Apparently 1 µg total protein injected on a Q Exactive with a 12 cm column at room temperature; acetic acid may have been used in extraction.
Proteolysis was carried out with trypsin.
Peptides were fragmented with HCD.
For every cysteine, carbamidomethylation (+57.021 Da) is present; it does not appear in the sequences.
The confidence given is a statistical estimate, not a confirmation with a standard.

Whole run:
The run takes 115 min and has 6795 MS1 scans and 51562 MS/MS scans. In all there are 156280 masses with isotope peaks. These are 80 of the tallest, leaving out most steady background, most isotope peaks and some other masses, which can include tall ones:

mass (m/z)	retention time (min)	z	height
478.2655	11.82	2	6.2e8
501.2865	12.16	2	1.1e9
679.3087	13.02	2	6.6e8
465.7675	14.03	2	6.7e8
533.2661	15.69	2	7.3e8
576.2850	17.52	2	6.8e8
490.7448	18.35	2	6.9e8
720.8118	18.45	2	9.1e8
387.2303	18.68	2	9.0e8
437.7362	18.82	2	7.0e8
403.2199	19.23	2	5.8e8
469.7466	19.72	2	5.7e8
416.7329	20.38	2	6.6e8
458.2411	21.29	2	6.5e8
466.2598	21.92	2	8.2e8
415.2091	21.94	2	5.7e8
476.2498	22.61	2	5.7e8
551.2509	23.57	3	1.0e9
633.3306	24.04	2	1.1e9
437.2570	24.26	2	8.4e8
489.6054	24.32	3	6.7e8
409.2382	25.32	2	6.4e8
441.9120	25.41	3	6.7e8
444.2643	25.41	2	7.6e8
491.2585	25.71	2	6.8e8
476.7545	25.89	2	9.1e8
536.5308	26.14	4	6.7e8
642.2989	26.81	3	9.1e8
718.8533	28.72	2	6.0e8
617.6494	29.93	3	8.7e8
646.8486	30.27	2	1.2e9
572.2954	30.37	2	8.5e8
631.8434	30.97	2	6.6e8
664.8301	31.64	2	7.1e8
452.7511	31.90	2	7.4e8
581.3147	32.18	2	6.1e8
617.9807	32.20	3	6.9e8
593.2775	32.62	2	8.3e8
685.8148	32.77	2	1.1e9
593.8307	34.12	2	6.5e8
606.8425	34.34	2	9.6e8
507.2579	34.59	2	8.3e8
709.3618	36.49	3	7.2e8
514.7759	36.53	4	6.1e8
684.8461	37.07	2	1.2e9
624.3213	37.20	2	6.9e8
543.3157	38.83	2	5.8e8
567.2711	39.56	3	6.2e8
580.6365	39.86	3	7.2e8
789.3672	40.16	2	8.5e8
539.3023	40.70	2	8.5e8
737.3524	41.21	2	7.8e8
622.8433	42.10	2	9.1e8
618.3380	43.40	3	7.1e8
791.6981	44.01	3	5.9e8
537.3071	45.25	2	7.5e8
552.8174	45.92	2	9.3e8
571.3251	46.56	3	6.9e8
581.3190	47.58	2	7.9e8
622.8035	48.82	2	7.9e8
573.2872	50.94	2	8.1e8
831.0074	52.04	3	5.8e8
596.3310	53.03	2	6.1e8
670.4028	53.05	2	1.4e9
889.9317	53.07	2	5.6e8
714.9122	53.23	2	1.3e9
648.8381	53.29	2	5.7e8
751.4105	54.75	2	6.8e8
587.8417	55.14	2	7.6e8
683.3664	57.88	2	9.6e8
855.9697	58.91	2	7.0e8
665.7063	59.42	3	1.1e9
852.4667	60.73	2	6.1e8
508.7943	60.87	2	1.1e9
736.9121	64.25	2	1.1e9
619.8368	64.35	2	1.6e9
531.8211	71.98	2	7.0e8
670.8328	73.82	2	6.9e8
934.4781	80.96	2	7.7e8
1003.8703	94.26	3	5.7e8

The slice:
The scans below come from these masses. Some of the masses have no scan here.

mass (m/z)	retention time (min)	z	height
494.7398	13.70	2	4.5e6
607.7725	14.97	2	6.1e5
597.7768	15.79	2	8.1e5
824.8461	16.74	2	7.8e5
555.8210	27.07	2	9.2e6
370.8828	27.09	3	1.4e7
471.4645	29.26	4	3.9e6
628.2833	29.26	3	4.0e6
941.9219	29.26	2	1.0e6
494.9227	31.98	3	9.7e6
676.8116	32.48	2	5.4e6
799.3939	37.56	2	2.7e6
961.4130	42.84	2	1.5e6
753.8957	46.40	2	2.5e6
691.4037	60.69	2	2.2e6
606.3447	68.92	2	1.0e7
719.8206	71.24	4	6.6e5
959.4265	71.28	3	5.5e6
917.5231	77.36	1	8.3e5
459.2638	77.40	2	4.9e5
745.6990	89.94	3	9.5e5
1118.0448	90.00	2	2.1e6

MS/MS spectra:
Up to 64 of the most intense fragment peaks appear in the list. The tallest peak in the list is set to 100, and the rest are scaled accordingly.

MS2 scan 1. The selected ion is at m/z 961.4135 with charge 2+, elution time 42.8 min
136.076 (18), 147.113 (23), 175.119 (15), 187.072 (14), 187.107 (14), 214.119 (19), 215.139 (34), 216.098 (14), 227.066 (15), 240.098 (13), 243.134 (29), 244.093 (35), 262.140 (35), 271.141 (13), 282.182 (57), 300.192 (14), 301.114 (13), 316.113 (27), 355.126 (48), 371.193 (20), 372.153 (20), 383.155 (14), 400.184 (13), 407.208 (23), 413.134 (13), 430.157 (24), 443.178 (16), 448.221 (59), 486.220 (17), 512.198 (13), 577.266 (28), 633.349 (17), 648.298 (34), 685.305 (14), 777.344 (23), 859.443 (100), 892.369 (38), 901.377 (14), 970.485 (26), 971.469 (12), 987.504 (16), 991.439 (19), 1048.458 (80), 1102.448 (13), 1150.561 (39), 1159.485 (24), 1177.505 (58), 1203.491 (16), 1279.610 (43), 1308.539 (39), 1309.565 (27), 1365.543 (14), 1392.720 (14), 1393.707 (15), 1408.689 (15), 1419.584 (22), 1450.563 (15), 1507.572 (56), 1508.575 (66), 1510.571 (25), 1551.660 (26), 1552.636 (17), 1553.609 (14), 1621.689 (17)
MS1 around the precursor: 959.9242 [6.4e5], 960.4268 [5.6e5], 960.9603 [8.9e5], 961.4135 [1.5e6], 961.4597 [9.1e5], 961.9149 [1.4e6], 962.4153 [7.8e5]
Peptide: LEQDQMEGVDEAEWDK
Match probability: 99%
Could also be: -
What each peak is:
1048.458,y9
448.221,y3
1177.505,y10
1308.539,y11
892.369,y7
262.140,y2
215.139,a2
648.298,y5
243.134,b2
577.266,y4
316.113,int. DEA
1159.485,y10-H2O
777.344,y6
147.113,y1
1419.584,y12-NH3
371.193,b3
372.153,int. QDQ
991.439,y8
486.220,b4
Apparently also in the isolation window: VSLIGSCTNSSYEDMTR/2 at m/z 960.43, with y1 175.119, b2 187.107, b3 300.192, y3 407.208, y7 901.377, y9 1102.448, y10 1203.491, y12 1450.563, y13 1507.572

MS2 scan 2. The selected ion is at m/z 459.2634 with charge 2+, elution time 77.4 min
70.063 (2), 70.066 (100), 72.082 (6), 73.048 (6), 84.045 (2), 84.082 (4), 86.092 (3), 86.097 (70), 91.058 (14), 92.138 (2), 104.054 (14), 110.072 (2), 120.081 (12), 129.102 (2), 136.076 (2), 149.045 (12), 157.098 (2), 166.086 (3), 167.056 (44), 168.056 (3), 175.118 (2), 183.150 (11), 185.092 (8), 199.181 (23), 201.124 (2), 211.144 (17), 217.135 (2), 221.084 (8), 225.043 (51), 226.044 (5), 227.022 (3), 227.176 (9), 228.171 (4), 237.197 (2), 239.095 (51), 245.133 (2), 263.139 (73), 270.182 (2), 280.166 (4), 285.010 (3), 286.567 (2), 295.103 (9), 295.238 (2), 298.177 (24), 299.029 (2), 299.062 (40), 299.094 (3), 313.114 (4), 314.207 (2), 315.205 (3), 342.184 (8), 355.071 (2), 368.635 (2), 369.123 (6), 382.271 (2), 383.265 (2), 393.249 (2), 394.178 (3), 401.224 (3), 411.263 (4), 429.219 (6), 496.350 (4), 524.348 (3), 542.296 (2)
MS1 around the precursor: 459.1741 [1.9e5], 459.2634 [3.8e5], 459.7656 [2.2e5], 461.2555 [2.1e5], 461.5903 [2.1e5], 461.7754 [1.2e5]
Peptide: LISPLMPF
Match probability: 98%
Could also be: -
What each peak is:
70.066,immonium P
263.139,y2
86.097,immonium L/I
298.177,int. ISP
199.181,a2
211.144,int. PL
104.054,immonium M
120.081,immonium F
183.150,int. PL-CO
227.176,b2
342.184,int. PLM
185.092,int. SP
429.219,int. SPLM
411.263,b4
280.166,int. ISP-H2O
496.350,a5
394.178,y3
166.086,y1
524.348,b5
157.098,int. SP-CO
217.135,int. LM-CO
245.133,int. LM
201.124,int. IS
314.207,b3
393.249,b4-H2O
383.265,a4

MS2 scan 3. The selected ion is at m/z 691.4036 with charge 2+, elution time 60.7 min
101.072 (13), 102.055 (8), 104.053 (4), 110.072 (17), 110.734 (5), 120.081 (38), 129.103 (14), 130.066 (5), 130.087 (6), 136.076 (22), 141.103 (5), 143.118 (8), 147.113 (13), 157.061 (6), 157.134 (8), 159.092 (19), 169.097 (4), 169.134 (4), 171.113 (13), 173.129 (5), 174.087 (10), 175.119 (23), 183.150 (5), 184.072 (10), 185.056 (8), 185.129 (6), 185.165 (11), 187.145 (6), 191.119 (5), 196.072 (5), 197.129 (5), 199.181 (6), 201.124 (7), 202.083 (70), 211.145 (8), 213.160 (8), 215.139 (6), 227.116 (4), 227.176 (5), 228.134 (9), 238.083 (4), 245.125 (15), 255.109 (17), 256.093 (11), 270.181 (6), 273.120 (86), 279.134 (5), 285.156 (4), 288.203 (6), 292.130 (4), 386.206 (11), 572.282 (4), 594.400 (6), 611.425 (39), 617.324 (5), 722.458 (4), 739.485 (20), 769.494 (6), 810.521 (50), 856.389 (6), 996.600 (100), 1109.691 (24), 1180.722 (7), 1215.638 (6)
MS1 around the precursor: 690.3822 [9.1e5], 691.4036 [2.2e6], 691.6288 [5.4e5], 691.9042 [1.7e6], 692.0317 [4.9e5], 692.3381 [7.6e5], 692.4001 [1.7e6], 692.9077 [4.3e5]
Peptide: NSAIWAQPLILR
Match probability: 99%
Could also be: -
What each peak is:
996.600,y8
273.120,b3
202.083,b2
810.521,y7
611.425,y5
1109.691,y9
175.119,y1
739.485,y6
159.092,immonium W
255.109,b3-H2O
245.125,a3
101.072,immonium Q
256.093,b3-NH3
386.206,b4
174.087,a2
184.072,b2-H2O
157.134,int. AI-CO
185.056,b2-NH3
211.145,int. PL
1180.722,y10
199.181,int. LI-CO
288.203,y2
185.129,int. AI
594.400,y5-NH3
227.176,int. LI
183.150,int. PL-CO
722.458,y6-NH3
572.282,b5

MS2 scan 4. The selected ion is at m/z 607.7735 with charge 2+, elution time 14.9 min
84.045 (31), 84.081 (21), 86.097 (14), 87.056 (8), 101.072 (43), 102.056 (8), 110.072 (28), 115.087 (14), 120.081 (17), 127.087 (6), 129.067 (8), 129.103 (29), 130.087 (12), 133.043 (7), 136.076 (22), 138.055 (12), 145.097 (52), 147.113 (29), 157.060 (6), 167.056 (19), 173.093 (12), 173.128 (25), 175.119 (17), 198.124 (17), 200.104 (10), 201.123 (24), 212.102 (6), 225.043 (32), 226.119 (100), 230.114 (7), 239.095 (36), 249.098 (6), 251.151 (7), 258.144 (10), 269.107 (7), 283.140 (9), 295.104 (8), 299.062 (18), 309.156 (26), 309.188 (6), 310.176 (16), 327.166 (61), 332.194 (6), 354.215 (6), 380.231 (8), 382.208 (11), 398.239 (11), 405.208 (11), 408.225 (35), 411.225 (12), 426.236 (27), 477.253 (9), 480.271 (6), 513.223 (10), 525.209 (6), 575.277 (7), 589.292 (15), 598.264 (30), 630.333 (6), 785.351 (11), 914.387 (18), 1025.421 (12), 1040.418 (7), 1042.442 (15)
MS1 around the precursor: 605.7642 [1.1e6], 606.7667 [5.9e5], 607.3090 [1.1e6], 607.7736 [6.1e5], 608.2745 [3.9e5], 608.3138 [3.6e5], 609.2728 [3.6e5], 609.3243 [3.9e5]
Peptide: TAQENMETYK
Match probability: 99%
Could also be: -
What each peak is:
145.097,a2
101.072,immonium Q
84.045,immonium E-H2O
129.103,y1-H2O
147.113,y1
136.076,immonium Y
84.081,immonium K-NH3
914.387,y7
310.176,y2
1042.442,y8
130.087,y1-NH3
411.225,y3
173.093,b2
1025.421,y8-NH3
785.351,y6
283.140,b3-H2O
87.056,immonium N
102.056,immonium E

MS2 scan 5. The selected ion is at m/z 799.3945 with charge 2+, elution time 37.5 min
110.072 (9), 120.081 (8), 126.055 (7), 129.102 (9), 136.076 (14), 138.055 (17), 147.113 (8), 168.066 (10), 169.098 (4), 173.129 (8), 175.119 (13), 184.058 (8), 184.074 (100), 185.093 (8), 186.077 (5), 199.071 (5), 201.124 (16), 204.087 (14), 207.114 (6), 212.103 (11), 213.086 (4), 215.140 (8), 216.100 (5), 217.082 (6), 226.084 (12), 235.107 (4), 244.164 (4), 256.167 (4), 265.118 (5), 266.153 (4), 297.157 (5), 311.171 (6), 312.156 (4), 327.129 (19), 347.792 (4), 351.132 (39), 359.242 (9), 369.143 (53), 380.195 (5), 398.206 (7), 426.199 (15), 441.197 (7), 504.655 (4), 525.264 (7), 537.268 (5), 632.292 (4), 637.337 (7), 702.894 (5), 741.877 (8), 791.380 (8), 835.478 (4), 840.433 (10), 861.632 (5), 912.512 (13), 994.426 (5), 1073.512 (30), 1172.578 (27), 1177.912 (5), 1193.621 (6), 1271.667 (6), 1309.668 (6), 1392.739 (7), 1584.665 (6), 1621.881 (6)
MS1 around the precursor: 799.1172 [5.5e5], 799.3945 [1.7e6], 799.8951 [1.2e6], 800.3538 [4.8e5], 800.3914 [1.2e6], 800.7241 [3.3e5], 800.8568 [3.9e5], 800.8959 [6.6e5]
Peptide: DPNVVGQNHYDIAR
Match probability: 99%
Could also be: -
What each peak is:
1073.512,y9
1172.578,y10
327.129,b3
426.199,b4
136.076,immonium Y
175.119,y1
110.072,immonium H
359.242,y3
741.877,y13++
185.093,a2
637.337,y5
525.264,b5
398.206,a4
311.171,int. PNV
1271.667,y11
537.268,y9++
213.086,b2
256.167,int. VVG

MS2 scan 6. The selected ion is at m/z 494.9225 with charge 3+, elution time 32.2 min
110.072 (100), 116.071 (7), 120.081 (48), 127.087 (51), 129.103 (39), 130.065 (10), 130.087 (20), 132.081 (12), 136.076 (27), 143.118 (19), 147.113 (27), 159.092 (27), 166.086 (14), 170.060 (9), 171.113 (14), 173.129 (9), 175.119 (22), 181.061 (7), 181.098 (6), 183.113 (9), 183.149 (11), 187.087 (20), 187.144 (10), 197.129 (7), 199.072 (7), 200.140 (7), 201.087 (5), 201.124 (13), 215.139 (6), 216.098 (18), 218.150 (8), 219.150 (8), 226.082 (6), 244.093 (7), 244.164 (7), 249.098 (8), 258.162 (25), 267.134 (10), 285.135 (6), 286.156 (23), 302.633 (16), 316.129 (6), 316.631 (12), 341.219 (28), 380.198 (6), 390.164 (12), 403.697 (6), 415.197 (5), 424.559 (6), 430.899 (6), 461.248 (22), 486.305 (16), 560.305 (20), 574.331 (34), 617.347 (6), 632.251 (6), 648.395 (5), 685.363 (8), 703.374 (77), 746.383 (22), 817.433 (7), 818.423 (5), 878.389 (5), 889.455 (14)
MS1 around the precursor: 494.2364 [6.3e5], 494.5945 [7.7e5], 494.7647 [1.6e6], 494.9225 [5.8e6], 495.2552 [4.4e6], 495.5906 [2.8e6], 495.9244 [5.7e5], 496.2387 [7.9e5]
Peptide: HGDQGHFVKPTIF
Match probability: 50%
Could also be: WGKHRDAEASTPK (20%)
More than one sequence is compatible with the scan.
What each peak is (first sequence):
110.072,immonium H
120.081,immonium F
166.086,y1
316.631,b6++
390.164,b7++
632.251,b6
878.389,b8

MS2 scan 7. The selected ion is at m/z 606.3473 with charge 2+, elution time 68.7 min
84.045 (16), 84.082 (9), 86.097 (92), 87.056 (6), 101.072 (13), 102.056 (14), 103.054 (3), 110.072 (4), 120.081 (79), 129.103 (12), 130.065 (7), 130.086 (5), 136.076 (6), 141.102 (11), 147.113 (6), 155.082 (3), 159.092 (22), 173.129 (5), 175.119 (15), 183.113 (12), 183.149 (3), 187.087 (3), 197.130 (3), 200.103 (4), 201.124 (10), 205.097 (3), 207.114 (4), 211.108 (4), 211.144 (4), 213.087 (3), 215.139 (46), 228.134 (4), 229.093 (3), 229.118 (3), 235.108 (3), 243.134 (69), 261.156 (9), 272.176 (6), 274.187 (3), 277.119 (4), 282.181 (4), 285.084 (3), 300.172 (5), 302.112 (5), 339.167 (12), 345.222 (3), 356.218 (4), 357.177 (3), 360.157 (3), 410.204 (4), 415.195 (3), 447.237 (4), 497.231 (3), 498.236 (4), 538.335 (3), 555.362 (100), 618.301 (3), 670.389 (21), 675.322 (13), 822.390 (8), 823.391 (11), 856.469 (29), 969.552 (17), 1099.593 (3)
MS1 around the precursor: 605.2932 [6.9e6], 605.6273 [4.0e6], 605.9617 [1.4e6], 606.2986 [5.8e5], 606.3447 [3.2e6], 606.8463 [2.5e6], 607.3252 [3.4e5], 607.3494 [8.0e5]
Peptide: LEIWDPLAVR
Match probability: 99%
Could also be: -
What each peak is:
555.362,y5
86.097,immonium L/I
243.134,b2
215.139,a2
856.469,y7
159.092,immonium W
670.389,y6
969.552,y8
84.045,immonium E-H2O
175.119,y1
102.056,immonium E
272.176,int. IW-CO
302.112,int. WD
300.172,int. IW
356.218,b3
282.181,int. PLA
211.144,int. PL
538.335,y5-NH3
213.087,int. DP
274.187,y2
415.195,int. IWD
183.149,int. PL-CO
345.222,y3
Apparently also in the isolation window: EVQASFETVFGGNWNK/3 at m/z 604.96, with y1 147.113, b2 229.118, y2 261.156, b3 357.177, y3 447.237, y5 618.301, y6 675.322, y7 822.390

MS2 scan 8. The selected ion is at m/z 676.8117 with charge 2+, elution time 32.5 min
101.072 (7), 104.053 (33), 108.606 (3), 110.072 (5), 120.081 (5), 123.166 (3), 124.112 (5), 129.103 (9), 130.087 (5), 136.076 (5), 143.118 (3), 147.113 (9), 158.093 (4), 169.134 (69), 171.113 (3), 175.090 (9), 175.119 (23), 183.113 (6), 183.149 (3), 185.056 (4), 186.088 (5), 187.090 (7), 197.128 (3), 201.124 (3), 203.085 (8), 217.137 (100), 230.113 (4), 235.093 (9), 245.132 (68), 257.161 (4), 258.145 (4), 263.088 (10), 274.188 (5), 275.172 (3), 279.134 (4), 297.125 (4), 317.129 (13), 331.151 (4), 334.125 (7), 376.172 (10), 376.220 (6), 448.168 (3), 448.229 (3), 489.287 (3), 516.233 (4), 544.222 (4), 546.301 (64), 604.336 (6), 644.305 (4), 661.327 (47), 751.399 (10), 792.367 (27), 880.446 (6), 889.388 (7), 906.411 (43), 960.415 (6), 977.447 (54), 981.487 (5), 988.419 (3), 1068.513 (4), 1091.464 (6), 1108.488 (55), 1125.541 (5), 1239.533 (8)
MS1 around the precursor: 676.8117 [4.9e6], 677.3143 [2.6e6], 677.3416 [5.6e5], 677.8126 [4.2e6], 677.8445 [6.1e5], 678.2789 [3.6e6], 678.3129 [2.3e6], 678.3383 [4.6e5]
Peptide: IMMANMDGSQVR
Match probability: 99%
Could also be: -
What each peak is:
217.137,a2
245.132,b2
546.301,y5
1108.488,y10
977.447,y9
661.327,y6
906.411,y8
104.053,immonium M
792.367,y7
175.119,y1
317.129,int. MAN
376.172,b3
263.088,int. MM
235.093,int. MM-CO
175.090,int. MA-CO
203.085,int. MA
1239.533,y11
889.388,y8-NH3
101.072,immonium Q
334.125,int. MMA
960.415,y9-NH3
1091.464,y10-NH3
186.088,int. AN
274.188,y2
257.161,y2-NH3
544.222,b5-NH3
644.305,y6-NH3
158.093,y1-NH3
448.168,int. MMAN

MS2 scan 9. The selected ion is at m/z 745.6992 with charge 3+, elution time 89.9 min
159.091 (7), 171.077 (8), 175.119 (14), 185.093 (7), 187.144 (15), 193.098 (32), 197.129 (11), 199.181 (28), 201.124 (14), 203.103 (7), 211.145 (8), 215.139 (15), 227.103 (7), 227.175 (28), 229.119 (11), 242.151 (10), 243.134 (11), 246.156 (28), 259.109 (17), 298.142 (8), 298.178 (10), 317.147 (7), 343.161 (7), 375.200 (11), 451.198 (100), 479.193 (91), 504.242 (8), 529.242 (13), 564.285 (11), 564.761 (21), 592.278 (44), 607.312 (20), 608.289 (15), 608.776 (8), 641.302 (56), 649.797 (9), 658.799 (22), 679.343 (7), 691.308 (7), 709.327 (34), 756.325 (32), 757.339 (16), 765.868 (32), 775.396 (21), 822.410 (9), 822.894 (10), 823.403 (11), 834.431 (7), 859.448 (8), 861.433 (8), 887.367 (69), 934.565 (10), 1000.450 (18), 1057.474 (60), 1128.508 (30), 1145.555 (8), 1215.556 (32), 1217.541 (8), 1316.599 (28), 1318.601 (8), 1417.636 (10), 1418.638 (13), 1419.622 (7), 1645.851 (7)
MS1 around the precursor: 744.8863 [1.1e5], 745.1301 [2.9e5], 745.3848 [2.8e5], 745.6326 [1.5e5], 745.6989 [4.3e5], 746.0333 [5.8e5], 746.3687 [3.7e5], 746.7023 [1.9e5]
Peptide: (pyro)-QFGYLILTTSAGIMDHEEAR
Match probability: 99%
Could also be: -
What each peak is:
451.198,a4
479.193,b4
887.367,y7
1057.474,y9
641.302,y5
592.278,b5
709.327,y13++
756.325,y6
765.868,y14++
1215.556,y11
1128.508,y10
1316.599,y12
227.175,int. LI
199.181,int. LI-CO
246.156,y2
658.799,y12++
564.761,y10++
1000.450,y8
259.109,b2
215.139,int. LT
187.144,int. LT-CO
175.119,y1
529.242,y9++
1418.638,y13 13C
564.285,a5
375.200,y3
197.129,int. LT-H2O
1417.636,y13
242.151,int. AGI
822.410,y15++
649.797,y12-H2O++
504.242,y4
203.103,int. TT
185.093,int. TT-H2O
317.147,int. TSAG

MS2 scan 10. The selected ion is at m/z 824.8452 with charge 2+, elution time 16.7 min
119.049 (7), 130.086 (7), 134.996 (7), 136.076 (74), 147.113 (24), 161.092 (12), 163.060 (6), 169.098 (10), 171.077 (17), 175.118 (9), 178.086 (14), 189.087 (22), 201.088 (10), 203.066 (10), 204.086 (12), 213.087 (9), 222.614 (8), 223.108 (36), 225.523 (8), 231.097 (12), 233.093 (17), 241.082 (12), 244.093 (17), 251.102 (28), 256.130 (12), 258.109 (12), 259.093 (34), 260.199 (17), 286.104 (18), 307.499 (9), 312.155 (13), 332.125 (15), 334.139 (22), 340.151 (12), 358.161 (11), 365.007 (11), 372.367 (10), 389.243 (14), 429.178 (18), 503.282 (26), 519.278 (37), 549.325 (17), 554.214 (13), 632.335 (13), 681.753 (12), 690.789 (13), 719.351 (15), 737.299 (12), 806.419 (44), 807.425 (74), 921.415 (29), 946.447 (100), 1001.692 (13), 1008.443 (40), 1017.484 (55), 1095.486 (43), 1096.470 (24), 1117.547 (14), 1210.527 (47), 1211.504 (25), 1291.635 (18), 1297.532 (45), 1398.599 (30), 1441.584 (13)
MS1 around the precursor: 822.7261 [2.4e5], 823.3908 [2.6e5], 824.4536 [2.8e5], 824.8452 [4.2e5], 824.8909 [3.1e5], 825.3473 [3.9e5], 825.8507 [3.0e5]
Peptide: YSTSDSSDSSENELK
Match probability: 99%
Could also be: -
What each peak is:
136.076,immonium Y
1210.527,y11
1297.532,y12
1095.486,y10
1008.443,y9
223.108,a2
1398.599,y13
921.415,y8
251.102,b2
503.282,y4
147.113,y1
334.139,b3-H2O
233.093,b2-H2O
260.199,y2
719.351,y6
389.243,y3
632.335,y5
554.214,b5
690.789,y13-H2O++
130.086,y1-NH3

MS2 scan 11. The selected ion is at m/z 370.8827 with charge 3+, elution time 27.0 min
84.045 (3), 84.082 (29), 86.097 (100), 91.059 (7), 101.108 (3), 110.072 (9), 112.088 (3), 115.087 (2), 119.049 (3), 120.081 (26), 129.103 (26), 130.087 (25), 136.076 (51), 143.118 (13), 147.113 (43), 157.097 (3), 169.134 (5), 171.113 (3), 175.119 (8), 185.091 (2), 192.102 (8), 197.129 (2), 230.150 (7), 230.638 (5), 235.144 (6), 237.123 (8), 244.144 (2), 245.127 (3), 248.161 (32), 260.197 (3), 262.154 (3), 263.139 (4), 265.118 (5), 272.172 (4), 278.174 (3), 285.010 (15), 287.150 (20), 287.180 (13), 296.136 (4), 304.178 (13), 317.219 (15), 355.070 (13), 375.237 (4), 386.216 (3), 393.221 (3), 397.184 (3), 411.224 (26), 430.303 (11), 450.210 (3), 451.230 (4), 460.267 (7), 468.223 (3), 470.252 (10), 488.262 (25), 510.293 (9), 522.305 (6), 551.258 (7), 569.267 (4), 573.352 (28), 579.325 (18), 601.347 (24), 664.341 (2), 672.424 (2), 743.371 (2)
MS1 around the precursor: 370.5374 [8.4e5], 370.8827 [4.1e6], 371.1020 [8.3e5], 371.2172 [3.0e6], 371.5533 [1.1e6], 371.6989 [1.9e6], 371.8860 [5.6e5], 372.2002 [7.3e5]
Peptide: FRPSLVYTK
Match probability: 99%
Could also be: -
What each peak is:
86.097,immonium L/I
136.076,immonium Y
147.113,y1
248.161,y2
84.082,immonium K-NH3
573.352,a5
129.103,y1-H2O
411.224,y3
120.081,immonium F
488.262,b4
130.087,y1-NH3
601.347,b5
287.150,b2-NH3
304.178,b2
470.252,b4-H2O
510.293,y4
237.123,int. YT-CO
230.150,y2-H2O
460.267,a4
235.144,int. VY-CO
265.118,int. YT
263.139,int. VY
157.097,int. PS-CO
101.108,immonium K
112.088,immonium R-NH3
185.091,int. PS

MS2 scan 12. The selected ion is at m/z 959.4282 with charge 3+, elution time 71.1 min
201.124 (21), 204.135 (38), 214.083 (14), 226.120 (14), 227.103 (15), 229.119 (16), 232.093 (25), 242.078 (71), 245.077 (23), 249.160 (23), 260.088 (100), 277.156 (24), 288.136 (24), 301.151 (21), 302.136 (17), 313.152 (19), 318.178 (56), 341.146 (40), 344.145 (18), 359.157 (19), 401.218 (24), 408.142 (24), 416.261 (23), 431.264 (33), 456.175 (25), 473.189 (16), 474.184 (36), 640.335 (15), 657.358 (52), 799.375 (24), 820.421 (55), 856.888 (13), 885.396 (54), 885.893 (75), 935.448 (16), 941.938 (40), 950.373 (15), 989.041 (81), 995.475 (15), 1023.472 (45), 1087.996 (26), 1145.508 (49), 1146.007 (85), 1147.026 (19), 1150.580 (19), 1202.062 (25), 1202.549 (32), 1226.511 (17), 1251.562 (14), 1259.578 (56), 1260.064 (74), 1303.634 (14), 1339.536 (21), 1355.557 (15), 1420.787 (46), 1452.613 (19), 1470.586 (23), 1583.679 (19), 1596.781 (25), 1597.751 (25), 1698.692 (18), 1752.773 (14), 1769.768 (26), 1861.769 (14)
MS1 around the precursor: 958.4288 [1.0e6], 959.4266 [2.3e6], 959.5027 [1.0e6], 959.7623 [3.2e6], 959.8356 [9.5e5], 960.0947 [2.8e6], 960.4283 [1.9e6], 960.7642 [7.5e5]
Peptide: DGSVDLDEYIGDMYRPDDYPELNGK
Match probability: 99%
Could also be: -
What each peak is:
260.088,b3
1146.007,y19++ 13C
885.893,y15++ 13C
242.078,b3-H2O
318.178,y3
820.421,y7
885.396,y15++
657.358,y6
1145.508,y19++
1023.472,y17++
941.938,y16++
341.146,b4-H2O
204.135,y2
474.184,b5
431.264,y4
1769.768,y15
1087.996,y18++
1597.751,y13
456.175,b5-H2O
232.093,a3
1202.062,y20++
277.156,int. YI
408.142,int. DEY
799.375,y13++
245.077,int. DE
249.160,int. YI-CO
201.124,int. DL-CO
301.151,y3-NH3
359.157,b4
344.145,int. DLD
302.136,int. SVD
935.448,y8
229.119,int. DL
473.189,int. DLDE
640.335,y6-NH3
227.103,int. PE
1752.773,y15-NH3
1303.634,y11
856.888,y14++

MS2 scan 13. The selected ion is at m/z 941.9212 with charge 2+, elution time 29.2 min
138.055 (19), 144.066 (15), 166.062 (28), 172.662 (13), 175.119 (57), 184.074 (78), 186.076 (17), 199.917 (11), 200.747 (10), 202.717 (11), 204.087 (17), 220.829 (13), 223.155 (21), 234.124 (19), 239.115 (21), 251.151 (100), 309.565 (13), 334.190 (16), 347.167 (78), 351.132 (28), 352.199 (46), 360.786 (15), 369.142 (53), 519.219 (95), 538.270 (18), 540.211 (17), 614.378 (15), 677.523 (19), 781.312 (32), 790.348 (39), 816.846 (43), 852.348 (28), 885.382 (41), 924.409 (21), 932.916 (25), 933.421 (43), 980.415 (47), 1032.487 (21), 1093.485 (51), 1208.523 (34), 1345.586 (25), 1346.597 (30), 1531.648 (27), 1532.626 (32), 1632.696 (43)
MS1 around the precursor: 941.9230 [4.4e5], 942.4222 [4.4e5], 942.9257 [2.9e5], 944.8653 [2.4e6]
Peptide: LHTGEHDLGAAFDGDGDR
Match probability: 99%
Could also be: -
What each peak is:
251.151,b2
519.219,y5
347.167,y3
175.119,y1
1093.485,y11
980.415,y10
352.199,b3
816.846,y16++
1632.696,y16
933.421,precursor-NH3++
885.382,y17++
790.348,b7
1208.523,y12
781.312,y7
1346.597,b13-H2O
852.348,y8
1531.648,y15
932.916,precursor-H2O++
1345.586,y13
239.115,int. HT
223.155,a2
538.270,b5
334.190,b3-H2O

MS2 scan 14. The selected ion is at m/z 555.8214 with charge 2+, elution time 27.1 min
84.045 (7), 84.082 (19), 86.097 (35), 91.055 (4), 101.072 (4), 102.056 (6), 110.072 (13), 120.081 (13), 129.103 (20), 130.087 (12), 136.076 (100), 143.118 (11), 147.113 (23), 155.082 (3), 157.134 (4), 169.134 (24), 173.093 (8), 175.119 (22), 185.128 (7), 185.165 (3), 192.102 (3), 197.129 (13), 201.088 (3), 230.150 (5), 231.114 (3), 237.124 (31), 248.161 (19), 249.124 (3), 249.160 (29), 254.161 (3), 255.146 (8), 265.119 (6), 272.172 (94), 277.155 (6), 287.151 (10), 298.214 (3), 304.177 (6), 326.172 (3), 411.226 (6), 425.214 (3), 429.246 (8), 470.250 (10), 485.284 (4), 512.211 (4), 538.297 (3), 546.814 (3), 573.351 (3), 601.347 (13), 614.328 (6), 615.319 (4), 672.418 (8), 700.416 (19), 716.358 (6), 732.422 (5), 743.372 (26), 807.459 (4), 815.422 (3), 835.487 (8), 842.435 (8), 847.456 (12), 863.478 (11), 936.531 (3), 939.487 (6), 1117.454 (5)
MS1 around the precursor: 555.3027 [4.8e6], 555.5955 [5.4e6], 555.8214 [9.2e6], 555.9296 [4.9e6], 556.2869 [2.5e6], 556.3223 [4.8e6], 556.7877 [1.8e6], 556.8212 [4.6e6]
Same neutral mass as scan 11, in a different charge state and at about the same time. The peaks in common include scan 11's b2, b5, y1, y2 and y3.
Peptide: FRPSLVYTK
Match probability: 99%
Could also be: -
What each peak is:
136.076,immonium Y
86.097,immonium L/I
147.113,y1
129.103,y1-H2O
248.161,y2
700.416,b6
84.082,immonium K-NH3
120.081,immonium F
601.347,b5
130.087,y1-NH3
863.478,b7
287.151,b2-NH3
470.250,b4-H2O
672.418,a6
835.487,a7
411.226,y3
304.177,b2
230.150,y2-H2O
807.459,y7
573.351,a5
546.814,precursor-H2O++

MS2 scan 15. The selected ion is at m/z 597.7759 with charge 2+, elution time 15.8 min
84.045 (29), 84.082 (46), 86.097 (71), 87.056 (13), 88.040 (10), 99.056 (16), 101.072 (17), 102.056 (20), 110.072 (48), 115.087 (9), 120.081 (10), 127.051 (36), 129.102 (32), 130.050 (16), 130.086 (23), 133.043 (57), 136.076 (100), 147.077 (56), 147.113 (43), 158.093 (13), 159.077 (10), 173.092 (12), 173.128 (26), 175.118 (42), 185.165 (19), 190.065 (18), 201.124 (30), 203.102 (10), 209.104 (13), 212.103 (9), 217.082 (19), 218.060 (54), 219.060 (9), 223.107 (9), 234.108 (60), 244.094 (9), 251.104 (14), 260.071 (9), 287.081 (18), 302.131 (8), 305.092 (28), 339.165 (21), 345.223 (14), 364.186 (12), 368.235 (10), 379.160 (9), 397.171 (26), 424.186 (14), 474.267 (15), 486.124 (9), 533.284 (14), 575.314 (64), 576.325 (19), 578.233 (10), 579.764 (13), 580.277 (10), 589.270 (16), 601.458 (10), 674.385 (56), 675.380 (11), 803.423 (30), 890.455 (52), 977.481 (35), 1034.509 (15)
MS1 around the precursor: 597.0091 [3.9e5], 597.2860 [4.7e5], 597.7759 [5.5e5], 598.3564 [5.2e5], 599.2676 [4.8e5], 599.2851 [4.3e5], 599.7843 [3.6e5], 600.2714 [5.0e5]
Peptide: CGSSEVTEAVR
Match probability: 99%
Could also be: -
What each peak is:
575.314,y5
133.043,a1
674.385,y6
218.060,b2
890.455,y8
175.118,y1
977.481,y9
803.423,y7
84.045,immonium E-H2O
305.092,b3
102.056,immonium E
190.065,a2
287.081,b3-H2O
474.267,y4
1034.509,y10
345.223,y3
158.093,y1-NH3
302.131,int. TEA

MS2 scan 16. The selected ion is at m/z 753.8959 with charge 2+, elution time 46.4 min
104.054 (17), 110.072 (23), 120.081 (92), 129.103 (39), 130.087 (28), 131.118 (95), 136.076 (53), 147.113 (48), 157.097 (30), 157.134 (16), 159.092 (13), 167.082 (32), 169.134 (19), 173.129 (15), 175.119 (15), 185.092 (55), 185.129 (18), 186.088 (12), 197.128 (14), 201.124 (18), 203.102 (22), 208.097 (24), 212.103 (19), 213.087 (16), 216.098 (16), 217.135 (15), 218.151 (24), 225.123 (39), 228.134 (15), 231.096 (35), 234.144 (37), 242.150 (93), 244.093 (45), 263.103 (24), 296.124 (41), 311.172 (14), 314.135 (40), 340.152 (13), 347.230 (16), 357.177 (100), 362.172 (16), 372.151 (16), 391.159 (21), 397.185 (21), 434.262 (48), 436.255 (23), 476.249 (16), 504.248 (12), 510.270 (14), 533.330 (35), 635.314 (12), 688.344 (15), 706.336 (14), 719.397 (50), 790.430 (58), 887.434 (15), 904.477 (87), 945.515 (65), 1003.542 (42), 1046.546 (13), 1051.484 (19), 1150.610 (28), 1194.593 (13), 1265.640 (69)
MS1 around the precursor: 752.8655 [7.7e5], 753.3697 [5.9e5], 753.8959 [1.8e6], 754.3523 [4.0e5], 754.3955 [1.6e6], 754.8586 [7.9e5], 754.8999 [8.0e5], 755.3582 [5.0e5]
Peptide: LQDFVNAGEVSLSK
Match probability: 99%
Could also be: -
What each peak is:
357.177,b3
242.150,b2
120.081,immonium F
904.477,y9
1265.640,y12
790.430,y8
719.397,y7
434.262,y4
147.113,y1
244.093,int. QD
1003.542,y10
225.123,b2-NH3
129.103,y1-H2O
234.144,y2
533.330,y5
1150.610,y11
130.087,y1-NH3
263.103,int. DF
391.159,int. QDF
201.124,int. SL
347.230,y3
476.249,a4
362.172,int. DFV
372.151,int. NAGE
216.098,int. QD-CO
173.129,int. SL-CO
688.344,y13-H2O++
340.152,b3-NH3
504.248,b4
186.088,int. NA

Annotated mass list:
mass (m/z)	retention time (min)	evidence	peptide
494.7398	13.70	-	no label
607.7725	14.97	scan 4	TAQENMETYK
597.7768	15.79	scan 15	CGSSEVTEAVR
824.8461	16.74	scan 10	YSTSDSSDSSENELK
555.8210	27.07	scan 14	FRPSLVYTK
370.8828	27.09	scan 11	FRPSLVYTK
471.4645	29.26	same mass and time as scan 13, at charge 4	LHTGEHDLGAAFDGDGDR
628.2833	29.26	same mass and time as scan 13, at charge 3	LHTGEHDLGAAFDGDGDR
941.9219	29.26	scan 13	LHTGEHDLGAAFDGDGDR
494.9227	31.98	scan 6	HGDQGHFVKPTIF (only a guess)
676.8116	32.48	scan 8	IMMANMDGSQVR
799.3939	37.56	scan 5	DPNVVGQNHYDIAR
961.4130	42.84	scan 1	LEQDQMEGVDEAEWDK
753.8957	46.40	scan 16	LQDFVNAGEVSLSK
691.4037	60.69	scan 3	NSAIWAQPLILR
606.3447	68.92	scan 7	LEIWDPLAVR
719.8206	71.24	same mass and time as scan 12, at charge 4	DGSVDLDEYIGDMYRPDDYPELNGK
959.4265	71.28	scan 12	DGSVDLDEYIGDMYRPDDYPELNGK
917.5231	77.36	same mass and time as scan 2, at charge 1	LISPLMPF
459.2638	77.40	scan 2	LISPLMPF
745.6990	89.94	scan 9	(pyro)-QFGYLILTTSAGIMDHEEAR
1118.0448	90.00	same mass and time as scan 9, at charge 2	(pyro)-QFGYLILTTSAGIMDHEEAR